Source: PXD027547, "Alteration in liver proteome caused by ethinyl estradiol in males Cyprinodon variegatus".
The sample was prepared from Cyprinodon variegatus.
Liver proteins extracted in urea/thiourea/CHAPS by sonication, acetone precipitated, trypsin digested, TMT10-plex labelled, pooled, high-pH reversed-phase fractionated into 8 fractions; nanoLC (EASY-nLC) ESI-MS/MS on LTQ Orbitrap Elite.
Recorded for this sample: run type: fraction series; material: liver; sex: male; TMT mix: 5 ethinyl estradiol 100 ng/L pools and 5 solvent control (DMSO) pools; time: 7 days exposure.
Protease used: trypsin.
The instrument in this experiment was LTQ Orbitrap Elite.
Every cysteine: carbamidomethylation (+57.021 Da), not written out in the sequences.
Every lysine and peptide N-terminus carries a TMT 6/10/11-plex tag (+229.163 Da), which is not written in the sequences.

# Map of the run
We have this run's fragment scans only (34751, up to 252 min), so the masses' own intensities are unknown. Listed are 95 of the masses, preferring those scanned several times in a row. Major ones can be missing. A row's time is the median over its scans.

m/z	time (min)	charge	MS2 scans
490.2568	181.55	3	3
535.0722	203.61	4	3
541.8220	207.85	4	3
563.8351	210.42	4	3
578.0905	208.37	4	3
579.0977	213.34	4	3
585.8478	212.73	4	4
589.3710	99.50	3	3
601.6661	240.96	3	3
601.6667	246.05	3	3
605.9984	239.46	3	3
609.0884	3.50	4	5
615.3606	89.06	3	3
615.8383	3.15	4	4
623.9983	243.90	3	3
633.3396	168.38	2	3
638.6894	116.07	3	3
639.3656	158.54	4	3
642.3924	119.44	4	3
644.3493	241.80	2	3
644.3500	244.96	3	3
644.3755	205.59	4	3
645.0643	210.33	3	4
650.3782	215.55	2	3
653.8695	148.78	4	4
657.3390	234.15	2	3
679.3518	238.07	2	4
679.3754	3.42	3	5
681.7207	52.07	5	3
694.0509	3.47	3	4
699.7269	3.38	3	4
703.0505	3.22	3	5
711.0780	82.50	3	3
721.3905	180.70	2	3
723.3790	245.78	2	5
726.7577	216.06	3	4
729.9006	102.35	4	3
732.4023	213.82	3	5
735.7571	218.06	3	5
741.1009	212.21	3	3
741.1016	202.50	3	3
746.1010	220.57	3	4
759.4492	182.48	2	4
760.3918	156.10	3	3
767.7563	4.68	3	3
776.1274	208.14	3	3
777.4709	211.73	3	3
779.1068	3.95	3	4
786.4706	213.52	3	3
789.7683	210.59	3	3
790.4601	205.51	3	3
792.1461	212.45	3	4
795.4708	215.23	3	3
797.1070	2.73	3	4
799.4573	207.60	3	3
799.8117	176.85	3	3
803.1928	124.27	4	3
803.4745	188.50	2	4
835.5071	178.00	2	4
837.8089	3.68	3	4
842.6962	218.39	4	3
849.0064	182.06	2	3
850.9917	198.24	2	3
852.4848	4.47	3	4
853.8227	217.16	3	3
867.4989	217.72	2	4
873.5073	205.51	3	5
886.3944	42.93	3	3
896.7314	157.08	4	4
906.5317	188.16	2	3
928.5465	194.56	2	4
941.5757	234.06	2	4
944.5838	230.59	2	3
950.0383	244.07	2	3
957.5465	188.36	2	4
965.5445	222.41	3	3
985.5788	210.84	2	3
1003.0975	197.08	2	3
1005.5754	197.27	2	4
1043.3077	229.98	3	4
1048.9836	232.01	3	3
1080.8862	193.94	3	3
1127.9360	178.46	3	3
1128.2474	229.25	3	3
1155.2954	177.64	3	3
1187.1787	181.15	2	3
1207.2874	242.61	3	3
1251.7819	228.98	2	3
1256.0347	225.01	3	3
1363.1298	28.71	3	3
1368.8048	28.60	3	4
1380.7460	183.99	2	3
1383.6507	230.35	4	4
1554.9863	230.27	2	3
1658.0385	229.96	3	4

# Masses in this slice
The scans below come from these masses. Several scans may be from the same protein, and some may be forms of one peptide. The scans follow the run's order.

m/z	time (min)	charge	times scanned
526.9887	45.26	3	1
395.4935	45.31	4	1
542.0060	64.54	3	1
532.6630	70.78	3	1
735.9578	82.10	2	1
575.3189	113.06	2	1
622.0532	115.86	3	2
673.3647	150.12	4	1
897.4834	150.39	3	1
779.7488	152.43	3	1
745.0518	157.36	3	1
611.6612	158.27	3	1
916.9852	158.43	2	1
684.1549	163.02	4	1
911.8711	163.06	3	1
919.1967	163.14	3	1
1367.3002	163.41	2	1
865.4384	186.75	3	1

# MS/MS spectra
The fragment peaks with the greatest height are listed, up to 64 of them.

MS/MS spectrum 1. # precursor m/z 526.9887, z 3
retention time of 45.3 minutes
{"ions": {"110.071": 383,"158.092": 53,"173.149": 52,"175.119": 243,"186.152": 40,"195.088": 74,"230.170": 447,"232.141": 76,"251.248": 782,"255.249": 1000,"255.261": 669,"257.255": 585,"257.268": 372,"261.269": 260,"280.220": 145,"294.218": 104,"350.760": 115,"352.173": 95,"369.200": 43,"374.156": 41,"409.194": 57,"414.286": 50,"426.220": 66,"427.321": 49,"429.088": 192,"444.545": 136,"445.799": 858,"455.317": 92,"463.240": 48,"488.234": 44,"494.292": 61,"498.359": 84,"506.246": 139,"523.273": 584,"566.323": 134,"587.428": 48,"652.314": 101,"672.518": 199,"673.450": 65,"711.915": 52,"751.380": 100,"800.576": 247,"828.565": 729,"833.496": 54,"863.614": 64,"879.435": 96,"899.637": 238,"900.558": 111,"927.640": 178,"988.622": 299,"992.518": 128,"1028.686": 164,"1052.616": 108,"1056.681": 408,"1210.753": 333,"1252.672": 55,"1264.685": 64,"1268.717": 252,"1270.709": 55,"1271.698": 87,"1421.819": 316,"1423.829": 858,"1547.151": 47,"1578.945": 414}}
Fragment ions: 828.57 b(3) | 523.27 y(5) | 230.17 tag ion | 1578.95 parent | 1056.68 b(5) | 110.07 imm(H) | 1210.75 b(7) | 800.58 a(3) | 175.12 y(1) | 672.52 a(2) | 927.64 b(4) | 1028.69 a(5) | 506.25 y(5)-NH3 | 992.52 y(9) | 350.76 b(2)^2 | 294.22 b(1)^2 | 652.31 y(6) | 751.38 y(7) | 879.44 y(8) | 352.17 y(3)-NH3 | 455.32 b(4)-H2O^2 | 232.14 y(2) | 426.22 y(4) | 409.19 y(4)-NH3 | 158.09 y(1)-NH3 | 587.43 b(1) | 369.20 y(3)
Ranked matches:
- KLQVEPGHGR 99%
From: Dihydropyrimidinase (A0A3Q2CQB2)

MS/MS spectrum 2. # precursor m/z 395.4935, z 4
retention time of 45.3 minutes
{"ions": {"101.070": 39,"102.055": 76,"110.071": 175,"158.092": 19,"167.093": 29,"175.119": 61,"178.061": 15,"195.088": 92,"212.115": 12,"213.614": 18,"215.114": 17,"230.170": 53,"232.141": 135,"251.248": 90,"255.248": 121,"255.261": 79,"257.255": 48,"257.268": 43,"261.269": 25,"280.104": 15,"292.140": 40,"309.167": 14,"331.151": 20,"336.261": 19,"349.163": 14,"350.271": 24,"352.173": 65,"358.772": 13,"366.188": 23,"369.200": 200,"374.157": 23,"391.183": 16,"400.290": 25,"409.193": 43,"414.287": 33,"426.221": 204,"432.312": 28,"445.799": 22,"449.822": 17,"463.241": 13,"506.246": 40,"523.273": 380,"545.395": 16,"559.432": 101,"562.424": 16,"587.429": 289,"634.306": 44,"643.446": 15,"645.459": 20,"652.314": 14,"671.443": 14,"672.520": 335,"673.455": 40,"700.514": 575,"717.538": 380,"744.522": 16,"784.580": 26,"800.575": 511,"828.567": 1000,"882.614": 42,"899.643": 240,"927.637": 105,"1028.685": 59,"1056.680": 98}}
Same neutral mass as scan 1, at another charge and at about the same time. Recurring here: scan 1's b(4), b(5), y(1), y(2), y(3), y(4), y(5) and y(6).
Fragment ions: 828.57 b(3) | 700.51 b(2) | 800.58 a(3) | 523.27 y(5) | 672.52 a(2) | 587.43 b(1) | 899.64 a(4) | 426.22 y(4) | 369.20 y(3) | 110.07 imm(H) | 232.14 y(2) | 927.64 b(4) | 559.43 a(1) | 1056.68 b(5) | 195.09 internal GH | 102.06 imm(E) | 352.17 y(3)-NH3 | 175.12 y(1) | 1028.69 a(5) | 230.17 tag ion | 634.31 y(6)-H2O | 409.19 y(4)-NH3 | 292.14 internal PGH | 506.25 y(5)-NH3 | 101.07 imm(Q) | 167.09 internal GH-CO | 158.09 y(1)-NH3 | 213.61 y(4)^2 | 215.11 y(2)-NH3 | 652.31 y(6) | 349.16 internal PGHG
Ranked matches:
- KLQVEPGHGR 99%
From: Dihydropyrimidinase (A0A3Q2CQB2)

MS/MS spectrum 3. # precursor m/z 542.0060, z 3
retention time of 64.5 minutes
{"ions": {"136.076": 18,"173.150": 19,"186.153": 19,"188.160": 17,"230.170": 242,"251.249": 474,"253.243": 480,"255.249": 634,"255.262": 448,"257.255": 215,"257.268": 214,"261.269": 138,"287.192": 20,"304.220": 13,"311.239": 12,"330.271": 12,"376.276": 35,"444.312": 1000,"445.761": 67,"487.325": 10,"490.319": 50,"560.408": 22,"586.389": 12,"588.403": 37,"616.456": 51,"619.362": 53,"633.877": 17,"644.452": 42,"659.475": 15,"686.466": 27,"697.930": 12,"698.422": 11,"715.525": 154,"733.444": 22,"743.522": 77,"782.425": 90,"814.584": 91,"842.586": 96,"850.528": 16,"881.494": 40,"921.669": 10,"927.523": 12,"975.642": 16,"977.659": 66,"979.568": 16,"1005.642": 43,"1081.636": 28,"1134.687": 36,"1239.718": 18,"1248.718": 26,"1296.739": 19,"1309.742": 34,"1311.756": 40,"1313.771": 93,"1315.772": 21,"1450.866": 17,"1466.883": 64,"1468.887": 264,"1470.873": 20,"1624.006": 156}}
Fragment ions: 230.17 tag ion | 1624.01 parent | 715.53 a(3) | 842.59 b(4) | 782.43 y(4) | 743.52 b(3) | 977.66 a(5) | 619.36 y(3) | 616.46 a(2) | 490.32 y(2) | 1005.64 b(5) | 644.45 b(2) | 881.49 y(5) | 1134.69 b(6) | 376.28 y(1) | 287.19 b(1) | 136.08 imm(Y)
Ranked matches:
- GKVVYENK 90%
From: Dihydropyrimidinase (A0A3Q2CQB2)

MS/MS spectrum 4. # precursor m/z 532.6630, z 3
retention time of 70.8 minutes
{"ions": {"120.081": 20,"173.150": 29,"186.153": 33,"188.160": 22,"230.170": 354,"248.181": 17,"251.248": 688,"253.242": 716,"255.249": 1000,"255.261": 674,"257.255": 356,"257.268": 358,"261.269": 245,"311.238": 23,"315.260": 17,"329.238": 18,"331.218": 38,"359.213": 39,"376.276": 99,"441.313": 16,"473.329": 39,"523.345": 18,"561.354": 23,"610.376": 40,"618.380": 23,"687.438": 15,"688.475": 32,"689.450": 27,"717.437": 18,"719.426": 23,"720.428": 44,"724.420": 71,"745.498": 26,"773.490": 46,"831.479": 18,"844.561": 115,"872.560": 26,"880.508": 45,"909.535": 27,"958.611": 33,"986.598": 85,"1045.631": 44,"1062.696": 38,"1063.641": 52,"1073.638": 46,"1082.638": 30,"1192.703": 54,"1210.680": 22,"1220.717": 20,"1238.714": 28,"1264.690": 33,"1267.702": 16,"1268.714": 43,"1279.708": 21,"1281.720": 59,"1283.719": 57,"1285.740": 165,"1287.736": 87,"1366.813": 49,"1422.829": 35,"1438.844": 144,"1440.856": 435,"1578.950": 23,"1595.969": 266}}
Fragment ions: 230.17 tag ion | 1595.97 parent | 844.56 a(4) | 376.28 y(1) | 986.60 b(5) | 724.42 y(4) | 1192.70 a(7) | 773.49 b(3) | 1073.64 b(6) | 880.51 y(6) | 610.38 y(3) | 359.21 b(1) | 331.22 a(1) | 958.61 a(5) | 688.48 a(2) | 745.50 a(3) | 872.56 b(4) | 1220.72 b(7) | 120.08 imm(F) | 523.35 y(2)
Ranked matches:
- EKGVNSFK 90%
From: Dihydropyrimidinase (A0A3Q2CQB2)

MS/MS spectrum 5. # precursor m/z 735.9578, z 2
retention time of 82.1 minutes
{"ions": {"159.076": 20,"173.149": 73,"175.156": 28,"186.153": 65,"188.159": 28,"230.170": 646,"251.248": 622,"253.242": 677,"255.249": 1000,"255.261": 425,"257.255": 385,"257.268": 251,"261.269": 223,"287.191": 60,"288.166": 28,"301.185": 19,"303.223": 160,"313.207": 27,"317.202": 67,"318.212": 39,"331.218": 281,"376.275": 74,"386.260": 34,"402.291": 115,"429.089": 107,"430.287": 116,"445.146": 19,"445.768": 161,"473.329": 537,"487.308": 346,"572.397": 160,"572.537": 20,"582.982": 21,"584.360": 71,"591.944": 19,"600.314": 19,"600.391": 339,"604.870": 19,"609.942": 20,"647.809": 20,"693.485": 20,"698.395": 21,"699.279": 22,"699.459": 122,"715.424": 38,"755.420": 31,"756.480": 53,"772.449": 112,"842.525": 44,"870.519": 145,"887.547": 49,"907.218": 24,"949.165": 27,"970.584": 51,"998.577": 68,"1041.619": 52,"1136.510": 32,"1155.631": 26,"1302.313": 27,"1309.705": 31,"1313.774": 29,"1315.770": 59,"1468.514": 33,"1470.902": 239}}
Fragment ions: 230.17 tag ion | 473.33 y(2) | 487.31 b(3) | 600.39 b(4) | 331.22 b(1) | 1470.90 parent | 572.40 a(4) | 303.22 a(1) | 870.52 b(7) | 699.46 b(5) | 430.29 b(2) | 402.29 a(2) | 772.45 y(5) | 376.28 y(1) | 584.36 y(3)-NH3 | 998.58 b(8) | 756.48 b(6) | 1041.62 y(8) | 970.58 a(8) | 842.53 a(7) | 715.42 y(4) | 755.42 y(5)-NH3 | 698.40 y(4)-NH3
Ranked matches:
- TVGIVGNQPK 99%
From: Propionyl-CoA carboxylase beta chain, mitochondrial (A0A3Q2DBE6)

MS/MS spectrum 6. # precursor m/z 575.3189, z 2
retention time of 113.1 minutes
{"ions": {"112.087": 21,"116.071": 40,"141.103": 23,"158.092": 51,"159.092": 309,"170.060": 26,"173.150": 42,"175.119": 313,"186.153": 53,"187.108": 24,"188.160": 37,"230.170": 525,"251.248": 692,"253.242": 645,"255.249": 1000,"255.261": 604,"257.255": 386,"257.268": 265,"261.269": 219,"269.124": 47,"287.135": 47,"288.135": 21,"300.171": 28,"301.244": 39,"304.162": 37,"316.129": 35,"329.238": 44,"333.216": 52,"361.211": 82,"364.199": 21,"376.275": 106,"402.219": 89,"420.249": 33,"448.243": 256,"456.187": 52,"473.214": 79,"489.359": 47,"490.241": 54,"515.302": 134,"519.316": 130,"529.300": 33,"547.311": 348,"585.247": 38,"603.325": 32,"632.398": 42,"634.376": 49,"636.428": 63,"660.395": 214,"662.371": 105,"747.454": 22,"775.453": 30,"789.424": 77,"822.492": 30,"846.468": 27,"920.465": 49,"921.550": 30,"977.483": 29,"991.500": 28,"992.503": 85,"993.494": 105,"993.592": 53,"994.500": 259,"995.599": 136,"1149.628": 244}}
Fragment ions: 230.17 tag ion | 547.31 b(3) | 175.12 y(1) | 159.09 imm(W) | 448.24 b(2) | 1149.63 parent | 660.40 b(4) | 519.32 a(3) | 361.21 b(1) | 473.21 y(3)-NH3 | 789.42 y(6) | 490.24 y(3) | 333.22 a(1) | 158.09 y(1)-NH3 | 287.14 y(2)-NH3 | 632.40 a(4) | 304.16 y(2) | 420.25 a(2) | 529.30 b(3)-H2O | 603.33 y(4) | 846.47 b(5) | 112.09 imm(R-NH3)
Ranked matches:
- MSVIWER 99%
From: Dihydropyrimidinase (A0A3Q2CQB2)

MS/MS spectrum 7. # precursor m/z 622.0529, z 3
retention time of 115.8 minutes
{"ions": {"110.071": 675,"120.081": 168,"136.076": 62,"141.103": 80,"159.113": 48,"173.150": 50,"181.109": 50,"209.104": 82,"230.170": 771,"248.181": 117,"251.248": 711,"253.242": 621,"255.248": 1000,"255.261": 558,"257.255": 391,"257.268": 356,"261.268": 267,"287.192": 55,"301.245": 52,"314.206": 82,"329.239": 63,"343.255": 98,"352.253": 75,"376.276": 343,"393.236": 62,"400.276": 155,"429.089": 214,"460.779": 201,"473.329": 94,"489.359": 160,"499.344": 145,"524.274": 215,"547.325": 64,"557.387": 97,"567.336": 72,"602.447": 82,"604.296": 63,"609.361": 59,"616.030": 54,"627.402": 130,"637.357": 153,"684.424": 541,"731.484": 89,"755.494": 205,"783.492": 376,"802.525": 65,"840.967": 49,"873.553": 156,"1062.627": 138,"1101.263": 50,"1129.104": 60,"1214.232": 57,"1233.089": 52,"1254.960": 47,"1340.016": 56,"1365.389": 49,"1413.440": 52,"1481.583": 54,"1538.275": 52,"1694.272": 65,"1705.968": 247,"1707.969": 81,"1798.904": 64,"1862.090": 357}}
Fragment ions: 230.17 tag ion | 110.07 imm(H) | 684.42 b(5) | 783.49 b(6) | 376.28 y(1) | 755.49 a(6) | 460.78 b(7)^2 | 489.36 y(2) | 873.55 y(6) | 400.28 b(2) | 499.34 b(3) | 1062.63 b(9) | 627.40 b(4) | 731.48 y(4) | 602.45 y(3) | 567.34 b(10)^2 | 802.53 y(5) | 287.19 b(1)
Ranked matches:
- GLVQGVHAAAEIIK 99%
From: Syntrophin, beta 2 (A0A3Q2GG34)

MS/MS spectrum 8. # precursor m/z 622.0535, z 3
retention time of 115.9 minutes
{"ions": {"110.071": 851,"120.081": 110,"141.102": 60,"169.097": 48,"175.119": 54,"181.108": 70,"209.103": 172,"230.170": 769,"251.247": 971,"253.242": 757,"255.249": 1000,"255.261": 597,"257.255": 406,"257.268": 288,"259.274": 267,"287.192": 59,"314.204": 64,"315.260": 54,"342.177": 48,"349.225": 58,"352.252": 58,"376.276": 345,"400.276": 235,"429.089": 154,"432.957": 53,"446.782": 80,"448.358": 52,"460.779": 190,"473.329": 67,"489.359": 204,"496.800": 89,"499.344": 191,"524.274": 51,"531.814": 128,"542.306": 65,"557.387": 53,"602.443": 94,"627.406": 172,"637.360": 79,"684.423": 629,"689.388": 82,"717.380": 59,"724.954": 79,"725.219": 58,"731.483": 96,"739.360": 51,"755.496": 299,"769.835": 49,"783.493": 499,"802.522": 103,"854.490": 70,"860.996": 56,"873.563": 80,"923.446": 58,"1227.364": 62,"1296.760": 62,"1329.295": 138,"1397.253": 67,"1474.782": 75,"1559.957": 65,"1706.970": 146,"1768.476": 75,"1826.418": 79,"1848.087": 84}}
Same precursor as scan 7 and at about the same time. Shared peaks include that scan's b(6), b(7)^2, y(1), y(2), y(3), y(4), y(5) and y(6).
Fragment ions: 110.07 imm(H) | 230.17 tag ion | 684.42 b(5) | 783.49 b(6) | 376.28 y(1) | 755.50 a(6) | 400.28 b(2) | 489.36 y(2) | 499.34 b(3) | 460.78 b(7)^2 | 627.41 b(4) | 531.81 b(9)^2 | 802.52 y(5) | 731.48 y(4) | 602.44 y(3) | 873.56 y(6) | 1559.96 y(13)-H2O | 287.19 b(1)
Ranked matches:
- GLVQGVHAAAEIIK 99%
From: Syntrophin, beta 2 (A0A3Q2GG34)

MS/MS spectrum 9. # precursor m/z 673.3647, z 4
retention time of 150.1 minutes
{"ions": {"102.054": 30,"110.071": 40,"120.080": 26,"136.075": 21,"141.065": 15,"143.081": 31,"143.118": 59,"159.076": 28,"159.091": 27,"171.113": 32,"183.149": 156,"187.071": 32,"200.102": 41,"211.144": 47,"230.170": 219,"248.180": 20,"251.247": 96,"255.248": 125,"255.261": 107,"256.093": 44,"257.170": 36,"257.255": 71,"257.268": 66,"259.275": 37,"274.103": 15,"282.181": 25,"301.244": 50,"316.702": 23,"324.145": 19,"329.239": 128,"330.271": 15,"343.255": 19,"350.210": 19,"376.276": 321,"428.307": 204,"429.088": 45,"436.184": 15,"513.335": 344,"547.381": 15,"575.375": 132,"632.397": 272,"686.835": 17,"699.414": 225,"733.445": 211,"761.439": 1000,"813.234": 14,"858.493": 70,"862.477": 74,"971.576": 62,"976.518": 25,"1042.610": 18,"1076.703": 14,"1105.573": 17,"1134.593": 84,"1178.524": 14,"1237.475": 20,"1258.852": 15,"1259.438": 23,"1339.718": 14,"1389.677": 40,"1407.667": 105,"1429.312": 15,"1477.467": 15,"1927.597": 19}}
Fragment ions: 761.44 b(5) | 513.34 y(2) | 376.28 y(1) | 632.40 b(4) | 699.41 y(3) | 230.17 tag ion | 733.45 a(5) | 428.31 b(2) | 183.15 internal PI-CO | 575.38 b(3) | 329.24 b(1) | 1134.59 y(7) | 862.48 y(4) | 858.49 b(6) | 971.58 b(7) | 143.12 internal GL-CO | 301.24 a(1) | 211.14 internal PI | 256.09 internal GTD-H2O | 200.10 internal AAG | 110.07 imm(H) | 1389.68 y(10)-H2O | 257.17 y(2)^2 | 187.07 internal GE | 171.11 internal GL | 143.08 internal AA | 102.05 imm(E) | 159.08 internal GT | 159.09 imm(W) | 120.08 imm(F) | 282.18 internal PIA | 976.52 y(5) | 136.08 imm(Y) | 324.15 internal WH | 350.21 y(3)^2 | 1042.61 b(8) | 547.38 a(3) | 436.18 internal GTNY | 141.07 internal GT-H2O | 274.10 internal GTD
Ranked matches:
- VVFGEPIAAGLGTDGTNYWHK 99%
From: Dihydropyrimidinase (A0A3Q2CQB2)

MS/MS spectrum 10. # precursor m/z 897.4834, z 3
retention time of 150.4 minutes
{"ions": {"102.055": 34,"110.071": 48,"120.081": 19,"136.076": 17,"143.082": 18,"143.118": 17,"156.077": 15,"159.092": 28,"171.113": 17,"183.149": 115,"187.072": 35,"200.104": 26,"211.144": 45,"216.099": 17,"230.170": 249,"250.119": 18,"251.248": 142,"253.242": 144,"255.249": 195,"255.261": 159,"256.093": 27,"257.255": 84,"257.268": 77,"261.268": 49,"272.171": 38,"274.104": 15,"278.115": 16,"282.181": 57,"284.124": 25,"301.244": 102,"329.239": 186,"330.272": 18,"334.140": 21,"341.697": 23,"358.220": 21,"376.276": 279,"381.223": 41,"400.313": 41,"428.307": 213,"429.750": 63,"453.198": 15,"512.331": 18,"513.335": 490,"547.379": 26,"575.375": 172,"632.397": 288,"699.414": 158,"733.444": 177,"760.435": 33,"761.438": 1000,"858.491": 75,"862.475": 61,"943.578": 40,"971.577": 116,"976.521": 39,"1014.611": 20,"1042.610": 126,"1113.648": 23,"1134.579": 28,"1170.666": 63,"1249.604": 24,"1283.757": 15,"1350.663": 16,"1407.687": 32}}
The same neutral mass as scan 9, in a different charge state and at about the same time. The peaks in common include scan 9's b(7), b(8), y(1), y(2), y(3), y(4), y(5) and y(7).
Fragment ions: 761.44 b(5) | 513.34 y(2) | 632.40 b(4) | 376.28 y(1) | 230.17 tag ion | 428.31 b(2) | 329.24 b(1) | 733.44 a(5) | 575.38 b(3) | 699.41 y(3) | 1042.61 b(8) | 971.58 b(7) | 183.15 internal PI-CO | 301.24 a(1) | 858.49 b(6) | 1170.67 b(10) | 862.48 y(4) | 282.18 internal PIA | 110.07 imm(H) | 211.14 internal PI | 400.31 a(2) | 943.58 a(7) | 976.52 y(5) | 187.07 internal GE | 102.06 imm(E) | 1407.69 y(10) | 1134.58 y(7) | 159.09 imm(W) | 256.09 internal GTD-H2O | 547.38 a(3) | 200.10 internal AAG | 284.12 internal GEP | 1113.65 b(9) | 341.70 y(3)-NH3^2 | 334.14 internal FGE | 120.08 imm(F) | 250.12 internal NY-CO | 143.08 internal AA | 216.10 internal TN | 143.12 internal GL-CO | 136.08 imm(Y) | 171.11 internal GL | 1350.66 y(9) | 278.12 internal NY | 1283.76 b(11) | 274.10 internal GTD
Ranked matches:
- VVFGEPIAAGLGTDGTNYWHK 99%
From: Dihydropyrimidinase (A0A3Q2CQB2)

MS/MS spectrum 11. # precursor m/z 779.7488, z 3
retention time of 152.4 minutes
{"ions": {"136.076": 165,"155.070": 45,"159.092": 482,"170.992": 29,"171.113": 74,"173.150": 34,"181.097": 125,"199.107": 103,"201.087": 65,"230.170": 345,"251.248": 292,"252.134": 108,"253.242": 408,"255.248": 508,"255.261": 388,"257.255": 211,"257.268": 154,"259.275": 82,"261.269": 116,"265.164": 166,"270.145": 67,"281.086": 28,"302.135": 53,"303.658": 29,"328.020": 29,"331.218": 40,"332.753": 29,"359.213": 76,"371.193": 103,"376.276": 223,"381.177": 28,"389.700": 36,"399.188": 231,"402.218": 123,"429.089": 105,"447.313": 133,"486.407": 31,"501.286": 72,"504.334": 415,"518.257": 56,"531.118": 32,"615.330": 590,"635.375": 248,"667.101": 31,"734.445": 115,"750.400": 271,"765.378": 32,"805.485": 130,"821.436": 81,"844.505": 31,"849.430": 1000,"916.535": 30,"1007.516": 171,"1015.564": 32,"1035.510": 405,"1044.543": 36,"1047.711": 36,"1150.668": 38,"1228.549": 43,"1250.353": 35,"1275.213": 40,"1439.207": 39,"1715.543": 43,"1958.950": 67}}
Fragment ions: 849.43 b(6) | 615.33 b(4) | 159.09 imm(W) | 504.33 y(3) | 1035.51 b(7) | 230.17 tag ion | 635.38 y(4) | 399.19 internal PTAE | 376.28 y(1) | 1007.52 a(7) | 136.08 imm(Y) | 447.31 y(2) | 805.49 y(6) | 181.10 internal PT-H2O | 402.22 b(2) | 734.45 y(5) | 252.13 internal PTA-H2O | 371.19 internal AEVA | 199.11 internal PT | 821.44 a(6) | 359.21 y(5)-NH3^2 | 171.11 internal VA | 501.29 b(3) | 270.15 internal PTA | 201.09 internal AE | 302.14 internal TAE
Ranked matches:
- GDVNYAWPTAEVAVMGAK 99%
From: Propionyl-CoA carboxylase beta chain, mitochondrial (A0A3Q2DBE6)

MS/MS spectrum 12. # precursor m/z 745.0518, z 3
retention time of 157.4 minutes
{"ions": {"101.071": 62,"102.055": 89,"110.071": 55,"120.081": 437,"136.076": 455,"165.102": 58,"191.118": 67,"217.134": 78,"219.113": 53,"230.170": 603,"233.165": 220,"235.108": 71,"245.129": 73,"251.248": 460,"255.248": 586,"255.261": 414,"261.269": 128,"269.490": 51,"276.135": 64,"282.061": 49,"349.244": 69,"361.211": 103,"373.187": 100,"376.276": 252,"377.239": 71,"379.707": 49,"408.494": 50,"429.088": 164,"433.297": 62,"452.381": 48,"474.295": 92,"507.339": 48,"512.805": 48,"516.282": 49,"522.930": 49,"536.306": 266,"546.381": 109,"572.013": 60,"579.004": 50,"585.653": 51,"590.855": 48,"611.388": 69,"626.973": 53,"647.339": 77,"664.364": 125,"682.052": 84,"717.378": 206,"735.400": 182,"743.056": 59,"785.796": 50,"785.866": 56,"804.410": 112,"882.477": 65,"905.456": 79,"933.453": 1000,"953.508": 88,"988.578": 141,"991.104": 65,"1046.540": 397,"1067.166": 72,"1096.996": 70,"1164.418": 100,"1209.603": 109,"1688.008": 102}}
Fragment ions: 933.45 b(6) | 230.17 tag ion | 136.08 imm(Y) | 120.08 imm(F) | 1046.54 b(7) | 536.31 y(2) | 376.28 y(1) | 717.38 b(4) | 735.40 y(4) | 664.36 y(3) | 804.41 b(5) | 1209.60 b(8) | 361.21 b(1) | 474.30 b(2) | 102.06 imm(E) | 953.51 y(6) | 905.46 a(6) | 647.34 y(3)-NH3 | 235.11 internal YA | 191.12 internal AF-CO | 882.48 y(5) | 101.07 imm(Q) | 219.11 internal AF
Ranked matches:
- MLQDSELYAAFAQCK 99%
From: Dihydropyrimidinase (A0A3Q2CQB2)

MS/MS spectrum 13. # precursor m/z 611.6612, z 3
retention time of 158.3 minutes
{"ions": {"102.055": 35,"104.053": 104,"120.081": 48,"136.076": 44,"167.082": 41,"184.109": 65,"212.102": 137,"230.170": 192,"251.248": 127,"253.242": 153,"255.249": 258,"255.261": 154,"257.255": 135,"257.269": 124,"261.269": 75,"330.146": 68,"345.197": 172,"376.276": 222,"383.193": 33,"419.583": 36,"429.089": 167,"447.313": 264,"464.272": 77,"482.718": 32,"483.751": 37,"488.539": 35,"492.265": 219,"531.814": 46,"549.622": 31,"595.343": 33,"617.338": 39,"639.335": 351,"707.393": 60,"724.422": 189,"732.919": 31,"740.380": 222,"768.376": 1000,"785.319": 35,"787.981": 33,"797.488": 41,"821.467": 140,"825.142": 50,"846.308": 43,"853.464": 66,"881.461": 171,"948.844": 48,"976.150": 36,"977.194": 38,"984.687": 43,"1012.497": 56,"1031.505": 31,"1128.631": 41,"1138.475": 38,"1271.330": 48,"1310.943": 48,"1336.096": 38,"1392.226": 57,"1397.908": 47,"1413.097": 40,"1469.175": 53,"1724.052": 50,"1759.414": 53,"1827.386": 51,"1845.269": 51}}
Fragment ions: 768.38 b(4) | 639.34 b(3) | 447.31 y(2) | 376.28 y(1) | 740.38 a(4) | 492.27 b(2) | 230.17 tag ion | 724.42 y(4) | 345.20 b(1) | 881.46 b(5) | 821.47 y(5) | 212.10 internal PN | 104.05 imm(M) | 464.27 a(2) | 853.46 a(5) | 184.11 internal PN-CO | 707.39 y(4)-NH3 | 1012.50 b(6) | 120.08 imm(F) | 136.08 imm(Y) | 102.06 imm(E)
Ranked matches:
- DFFEIMPNYAK 99%
From: Propionyl-CoA carboxylase beta chain, mitochondrial (A0A3Q2DBE6)

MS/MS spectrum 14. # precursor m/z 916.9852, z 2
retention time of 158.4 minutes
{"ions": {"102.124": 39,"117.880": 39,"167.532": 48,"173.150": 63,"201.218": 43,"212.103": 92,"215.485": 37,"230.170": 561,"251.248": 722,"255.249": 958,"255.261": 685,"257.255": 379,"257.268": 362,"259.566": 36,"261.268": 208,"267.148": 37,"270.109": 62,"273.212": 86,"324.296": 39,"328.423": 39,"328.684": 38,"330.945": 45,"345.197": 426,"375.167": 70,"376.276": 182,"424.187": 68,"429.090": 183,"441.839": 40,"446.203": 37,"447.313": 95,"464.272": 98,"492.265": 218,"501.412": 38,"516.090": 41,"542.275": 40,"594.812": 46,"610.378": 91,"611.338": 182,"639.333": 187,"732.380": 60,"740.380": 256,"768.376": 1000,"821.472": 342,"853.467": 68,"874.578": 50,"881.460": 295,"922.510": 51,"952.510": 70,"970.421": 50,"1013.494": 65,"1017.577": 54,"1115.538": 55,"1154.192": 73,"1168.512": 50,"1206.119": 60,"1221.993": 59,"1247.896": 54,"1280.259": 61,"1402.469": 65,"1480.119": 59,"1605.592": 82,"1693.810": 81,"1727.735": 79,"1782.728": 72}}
Same neutral mass as scan 13, at another charge and at about the same time. Recurring here: that scan's b(1), b(2), b(3), b(4), b(5), y(1), y(2) and y(5).
Fragment ions: 768.38 b(4) | 230.17 tag ion | 345.20 b(1) | 821.47 y(5) | 881.46 b(5) | 740.38 a(4) | 492.27 b(2) | 639.33 b(3) | 376.28 y(1) | 611.34 a(3) | 464.27 a(2) | 447.31 y(2) | 610.38 y(3) | 952.51 y(6) | 375.17 internal PNY | 853.47 a(5) | 424.19 internal FFE | 446.20 internal PNYA
Ranked matches:
- DFFEIMPNYAK 99%
From: Propionyl-CoA carboxylase beta chain, mitochondrial (A0A3Q2DBE6)

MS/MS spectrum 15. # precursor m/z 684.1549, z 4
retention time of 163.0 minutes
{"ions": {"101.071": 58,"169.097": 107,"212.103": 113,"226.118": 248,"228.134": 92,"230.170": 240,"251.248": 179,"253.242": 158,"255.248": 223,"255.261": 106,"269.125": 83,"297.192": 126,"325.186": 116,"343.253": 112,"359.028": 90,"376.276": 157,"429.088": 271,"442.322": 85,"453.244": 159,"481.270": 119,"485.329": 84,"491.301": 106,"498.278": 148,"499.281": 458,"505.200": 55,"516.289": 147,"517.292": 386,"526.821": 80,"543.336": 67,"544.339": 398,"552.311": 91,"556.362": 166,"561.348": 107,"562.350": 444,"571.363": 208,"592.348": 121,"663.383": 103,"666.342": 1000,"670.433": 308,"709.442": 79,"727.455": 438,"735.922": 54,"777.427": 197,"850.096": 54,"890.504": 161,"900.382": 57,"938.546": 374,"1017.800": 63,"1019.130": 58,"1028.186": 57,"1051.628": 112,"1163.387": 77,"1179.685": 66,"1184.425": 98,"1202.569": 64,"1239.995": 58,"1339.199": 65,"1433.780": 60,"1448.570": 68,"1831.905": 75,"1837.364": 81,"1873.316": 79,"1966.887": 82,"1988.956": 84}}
Fragment ions: 727.46 b(5) | 938.55 b(7) | 670.43 b(4) | 226.12 internal PAG | 230.17 tag ion | 571.36 b(3) | 777.43 y(5) | 890.50 y(6) | 453.24 internal PNLQ | 376.28 y(1) | 592.35 y(3) | 325.19 internal PNL | 1051.63 b(8) | 343.25 b(1) | 491.30 y(2) | 663.38 y(4) | 228.13 internal AGV | 552.31 internal PAGVQV | 442.32 b(2) | 269.13 internal GPN | 709.44 b(5)-H2O | 1179.69 b(9) | 101.07 imm(Q)
Ranked matches:
- IVEVGPNLQIPAGVQVINATDK 99%
From: Dihydropyrimidinase (A0A3Q2CQB2)

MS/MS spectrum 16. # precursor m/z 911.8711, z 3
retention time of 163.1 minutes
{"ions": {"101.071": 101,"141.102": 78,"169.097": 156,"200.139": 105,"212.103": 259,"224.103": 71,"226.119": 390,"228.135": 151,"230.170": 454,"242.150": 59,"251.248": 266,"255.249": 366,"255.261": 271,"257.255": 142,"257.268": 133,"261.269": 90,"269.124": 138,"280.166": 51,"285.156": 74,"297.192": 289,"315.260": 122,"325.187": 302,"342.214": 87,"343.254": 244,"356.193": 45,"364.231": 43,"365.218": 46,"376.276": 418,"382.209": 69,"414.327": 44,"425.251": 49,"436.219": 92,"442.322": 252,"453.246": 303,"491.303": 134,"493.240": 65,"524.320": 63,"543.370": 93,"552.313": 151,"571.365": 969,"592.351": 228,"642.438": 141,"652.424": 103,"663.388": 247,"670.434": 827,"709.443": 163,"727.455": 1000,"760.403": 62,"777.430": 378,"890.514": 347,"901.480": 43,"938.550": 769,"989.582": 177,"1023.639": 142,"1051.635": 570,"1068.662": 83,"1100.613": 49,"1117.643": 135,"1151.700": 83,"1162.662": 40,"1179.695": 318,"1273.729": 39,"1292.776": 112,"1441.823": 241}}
The same neutral mass as scan 15, in a different charge state and at about the same time. The peaks in common include scan 15's b(8), b(9), y(1), y(2), y(3), y(4), y(5) and y(6).
Fragment ions: 727.46 b(5) | 571.37 b(3) | 670.43 b(4) | 938.55 b(7) | 1051.64 b(8) | 230.17 tag ion | 376.28 y(1) | 226.12 internal PAG | 777.43 y(5) | 890.51 y(6) | 1179.70 b(9) | 453.25 internal PNLQ | 325.19 internal PNL | 212.10 internal PN | 442.32 b(2) | 663.39 y(4) | 343.25 b(1) | 1441.82 y(12) | 592.35 y(3) | 989.58 y(7) | 709.44 b(5)-H2O | 169.10 internal PA | 228.14 internal NL | 552.31 internal PAGVQV | 1023.64 a(8) | 642.44 a(4) | 269.12 internal GPN | 1117.64 y(8) | 491.30 y(2) | 315.26 a(1) | 1292.78 b(10) | 200.14 internal NL-CO | 652.42 b(4)-H2O | 101.07 imm(Q) | 543.37 a(3) | 1151.70 a(9) | 141.10 internal PA-CO | 285.16 internal GVQ | 382.21 internal GPNL | 760.40 y(5)-NH3 | 242.15 internal LQ | 1100.61 y(8)-NH3 | 356.19 internal NLQ | 414.33 a(2) | 1162.66 b(9)-NH3 | 1273.73 y(10)
Ranked matches:
- IVEVGPNLQIPAGVQVINATDK 99%
From: Dihydropyrimidinase (A0A3Q2CQB2)

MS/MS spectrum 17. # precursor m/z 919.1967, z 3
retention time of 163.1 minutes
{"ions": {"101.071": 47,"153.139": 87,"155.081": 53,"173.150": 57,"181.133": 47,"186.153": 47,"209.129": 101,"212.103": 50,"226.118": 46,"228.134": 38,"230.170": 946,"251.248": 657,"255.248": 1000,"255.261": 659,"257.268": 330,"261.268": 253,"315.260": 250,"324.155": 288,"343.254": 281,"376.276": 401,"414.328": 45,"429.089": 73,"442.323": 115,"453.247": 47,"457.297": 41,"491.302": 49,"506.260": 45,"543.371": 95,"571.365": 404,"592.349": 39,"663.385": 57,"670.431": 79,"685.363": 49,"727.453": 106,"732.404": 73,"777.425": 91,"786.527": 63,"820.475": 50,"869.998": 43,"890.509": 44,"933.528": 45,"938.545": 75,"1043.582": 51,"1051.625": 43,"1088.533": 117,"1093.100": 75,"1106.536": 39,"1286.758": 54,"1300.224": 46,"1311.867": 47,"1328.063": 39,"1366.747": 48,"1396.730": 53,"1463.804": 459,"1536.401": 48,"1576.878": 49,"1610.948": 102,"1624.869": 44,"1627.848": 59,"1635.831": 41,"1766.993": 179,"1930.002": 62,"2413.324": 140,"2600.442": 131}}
Fragment ions: none
Ranked matches: not identified

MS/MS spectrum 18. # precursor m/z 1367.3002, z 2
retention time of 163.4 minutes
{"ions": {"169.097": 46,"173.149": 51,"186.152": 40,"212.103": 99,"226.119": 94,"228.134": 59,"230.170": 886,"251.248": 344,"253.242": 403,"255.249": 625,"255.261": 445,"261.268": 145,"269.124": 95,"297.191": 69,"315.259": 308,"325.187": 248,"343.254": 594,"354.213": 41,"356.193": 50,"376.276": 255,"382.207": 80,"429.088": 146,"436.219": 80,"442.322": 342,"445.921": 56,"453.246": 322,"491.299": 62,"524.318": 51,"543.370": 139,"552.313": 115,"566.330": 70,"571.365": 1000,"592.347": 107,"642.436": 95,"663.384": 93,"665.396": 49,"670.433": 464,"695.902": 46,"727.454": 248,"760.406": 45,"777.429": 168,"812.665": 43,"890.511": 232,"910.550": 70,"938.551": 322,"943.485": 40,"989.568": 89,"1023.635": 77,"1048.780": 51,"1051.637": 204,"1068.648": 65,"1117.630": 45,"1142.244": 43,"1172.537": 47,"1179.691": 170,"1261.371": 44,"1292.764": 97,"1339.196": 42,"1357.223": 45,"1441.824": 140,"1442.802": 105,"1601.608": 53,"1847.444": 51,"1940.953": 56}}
Same neutral mass as scan 15, in a different charge state and at about the same time. The peaks in common include that scan's b(8), b(9), y(1), y(2), y(3), y(4), y(5) and y(6).
Fragment ions: 571.37 b(3) | 230.17 tag ion | 343.25 b(1) | 670.43 b(4) | 442.32 b(2) | 453.25 internal PNLQ | 938.55 b(7) | 315.26 a(1) | 376.28 y(1) | 727.45 b(5) | 325.19 internal PNL | 890.51 y(6) | 1051.64 b(8) | 1179.69 b(9) | 777.43 y(5) | 1441.82 y(12) | 543.37 a(3) | 552.31 internal PAGVQV | 592.35 y(3) | 212.10 internal PN | 1292.76 b(10) | 269.12 internal GPN | 642.44 a(4) | 226.12 internal PAG | 663.38 y(4) | 989.57 y(7) | 382.21 internal GPNL | 1023.64 a(8) | 910.55 a(7) | 566.33 internal PNLQI | 491.30 y(2) | 228.13 internal NL | 356.19 internal NLQ | 169.10 internal PA | 1117.63 y(8) | 760.41 y(5)-NH3
Ranked matches:
- IVEVGPNLQIPAGVQVINATDK 99%
From: Dihydropyrimidinase (A0A3Q2CQB2)

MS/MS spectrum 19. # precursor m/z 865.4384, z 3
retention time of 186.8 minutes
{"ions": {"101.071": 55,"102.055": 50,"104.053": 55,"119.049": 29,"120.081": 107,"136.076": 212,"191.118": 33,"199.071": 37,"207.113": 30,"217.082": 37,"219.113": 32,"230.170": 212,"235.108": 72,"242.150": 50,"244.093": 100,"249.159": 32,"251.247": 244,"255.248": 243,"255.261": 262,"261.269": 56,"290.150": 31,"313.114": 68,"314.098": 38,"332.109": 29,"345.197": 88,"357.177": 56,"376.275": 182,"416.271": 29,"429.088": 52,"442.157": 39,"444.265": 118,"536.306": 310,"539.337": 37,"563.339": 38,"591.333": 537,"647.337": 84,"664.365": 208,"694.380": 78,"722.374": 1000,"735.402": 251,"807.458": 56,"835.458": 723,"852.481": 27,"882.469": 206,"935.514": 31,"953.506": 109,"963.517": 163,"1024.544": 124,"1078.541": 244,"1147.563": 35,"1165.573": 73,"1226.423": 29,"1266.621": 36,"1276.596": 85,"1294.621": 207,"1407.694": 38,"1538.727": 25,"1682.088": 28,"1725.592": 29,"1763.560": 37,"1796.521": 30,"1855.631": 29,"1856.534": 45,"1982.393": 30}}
Against scan 12, this peptide measures about 361.16 Da heavier. Shared peaks include scan 12's y(1), y(2), y(3), y(4), y(5) and y(6). Shifted by that mass: that scan's b(1) to 722.37 (b(4) here), b(2) to 835.46 (b(5) here), b(4) to 1078.54 (b(7) here), b(5) to 1165.57 (b(8) here), b(6) to 1294.62 (b(9) here).
Fragment ions: 722.37 b(4) | 835.46 b(5) | 591.33 b(3) | 536.31 y(2) | 735.40 y(4) | 1078.54 b(7) | 230.17 tag ion | 136.08 imm(Y) | 664.37 y(3) | 1294.62 b(9) | 882.47 y(5) | 376.28 y(1) | 963.52 b(6) | 1024.54 y(7) | 444.27 b(2) | 953.51 y(6) | 120.08 imm(F) | 244.09 internal QD | 345.20 b(1) | 1276.60 b(9)-H2O | 647.34 y(3)-NH3 | 694.38 a(4) | 1165.57 b(8) | 235.11 internal YA | 357.18 internal LQD | 807.46 a(5) | 104.05 imm(M) | 101.07 imm(Q) | 242.15 internal LQ | 102.06 imm(E) | 314.10 internal DSE-H2O | 1407.69 b(10) | 563.34 a(3) | 199.07 internal SE-H2O | 217.08 internal SE | 1266.62 a(9) | 1147.56 b(8)-H2O | 191.12 internal AF-CO | 219.11 internal AF | 290.15 internal AAF | 207.11 internal YA-CO | 332.11 internal DSE | 416.27 a(2)
Ranked matches:
- DVFMLQDSELYAAFAQCK 99%
From: Dihydropyrimidinase (A0A3Q2CQB2)

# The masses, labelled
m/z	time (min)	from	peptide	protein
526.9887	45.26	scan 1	KLQVEPGHGR	Dihydropyrimidinase (A0A3Q2CQB2)
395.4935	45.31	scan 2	KLQVEPGHGR	Dihydropyrimidinase (A0A3Q2CQB2)
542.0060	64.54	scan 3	GKVVYENK	Dihydropyrimidinase (A0A3Q2CQB2)
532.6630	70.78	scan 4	EKGVNSFK	Dihydropyrimidinase (A0A3Q2CQB2)
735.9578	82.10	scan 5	TVGIVGNQPK	Propionyl-CoA carboxylase beta chain, mitochondrial (A0A3Q2DBE6)
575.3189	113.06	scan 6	MSVIWER	Dihydropyrimidinase (A0A3Q2CQB2)
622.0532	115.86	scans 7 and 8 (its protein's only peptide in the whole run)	GLVQGVHAAAEIIK	Syntrophin, beta 2 (A0A3Q2GG34) (rests on one peptide)
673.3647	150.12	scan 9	VVFGEPIAAGLGTDGTNYWHK	Dihydropyrimidinase (A0A3Q2CQB2)
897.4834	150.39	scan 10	VVFGEPIAAGLGTDGTNYWHK	Dihydropyrimidinase (A0A3Q2CQB2)
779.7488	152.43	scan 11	GDVNYAWPTAEVAVMGAK	Propionyl-CoA carboxylase beta chain, mitochondrial (A0A3Q2DBE6)
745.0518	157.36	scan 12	MLQDSELYAAFAQCK	Dihydropyrimidinase (A0A3Q2CQB2)
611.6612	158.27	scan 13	DFFEIMPNYAK	Propionyl-CoA carboxylase beta chain, mitochondrial (A0A3Q2DBE6)
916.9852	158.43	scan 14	DFFEIMPNYAK	Propionyl-CoA carboxylase beta chain, mitochondrial (A0A3Q2DBE6)
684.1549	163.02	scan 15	IVEVGPNLQIPAGVQVINATDK	Dihydropyrimidinase (A0A3Q2CQB2)
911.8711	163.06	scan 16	IVEVGPNLQIPAGVQVINATDK	Dihydropyrimidinase (A0A3Q2CQB2)
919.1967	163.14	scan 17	unassigned	-
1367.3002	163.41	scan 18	IVEVGPNLQIPAGVQVINATDK	Dihydropyrimidinase (A0A3Q2CQB2)
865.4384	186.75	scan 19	DVFMLQDSELYAAFAQCK	Dihydropyrimidinase (A0A3Q2CQB2)

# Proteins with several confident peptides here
- Scans 1, 2, 3, 4, 6, 9, 10, 12, 15, 16, 18 and 19: 8 peptides of Dihydropyrimidinase (A0A3Q2CQB2). These scans cover residues 32-53, 148-155, 162-179, 263-283, 352-358 and 440-457 of its 496 residues.
- Scans 5, 11, 13 and 14: 3 peptides of Propionyl-CoA carboxylase beta chain, mitochondrial (A0A3Q2DBE6). These scans cover residues 349-359, 372-381 and 470-487 of its 560 residues.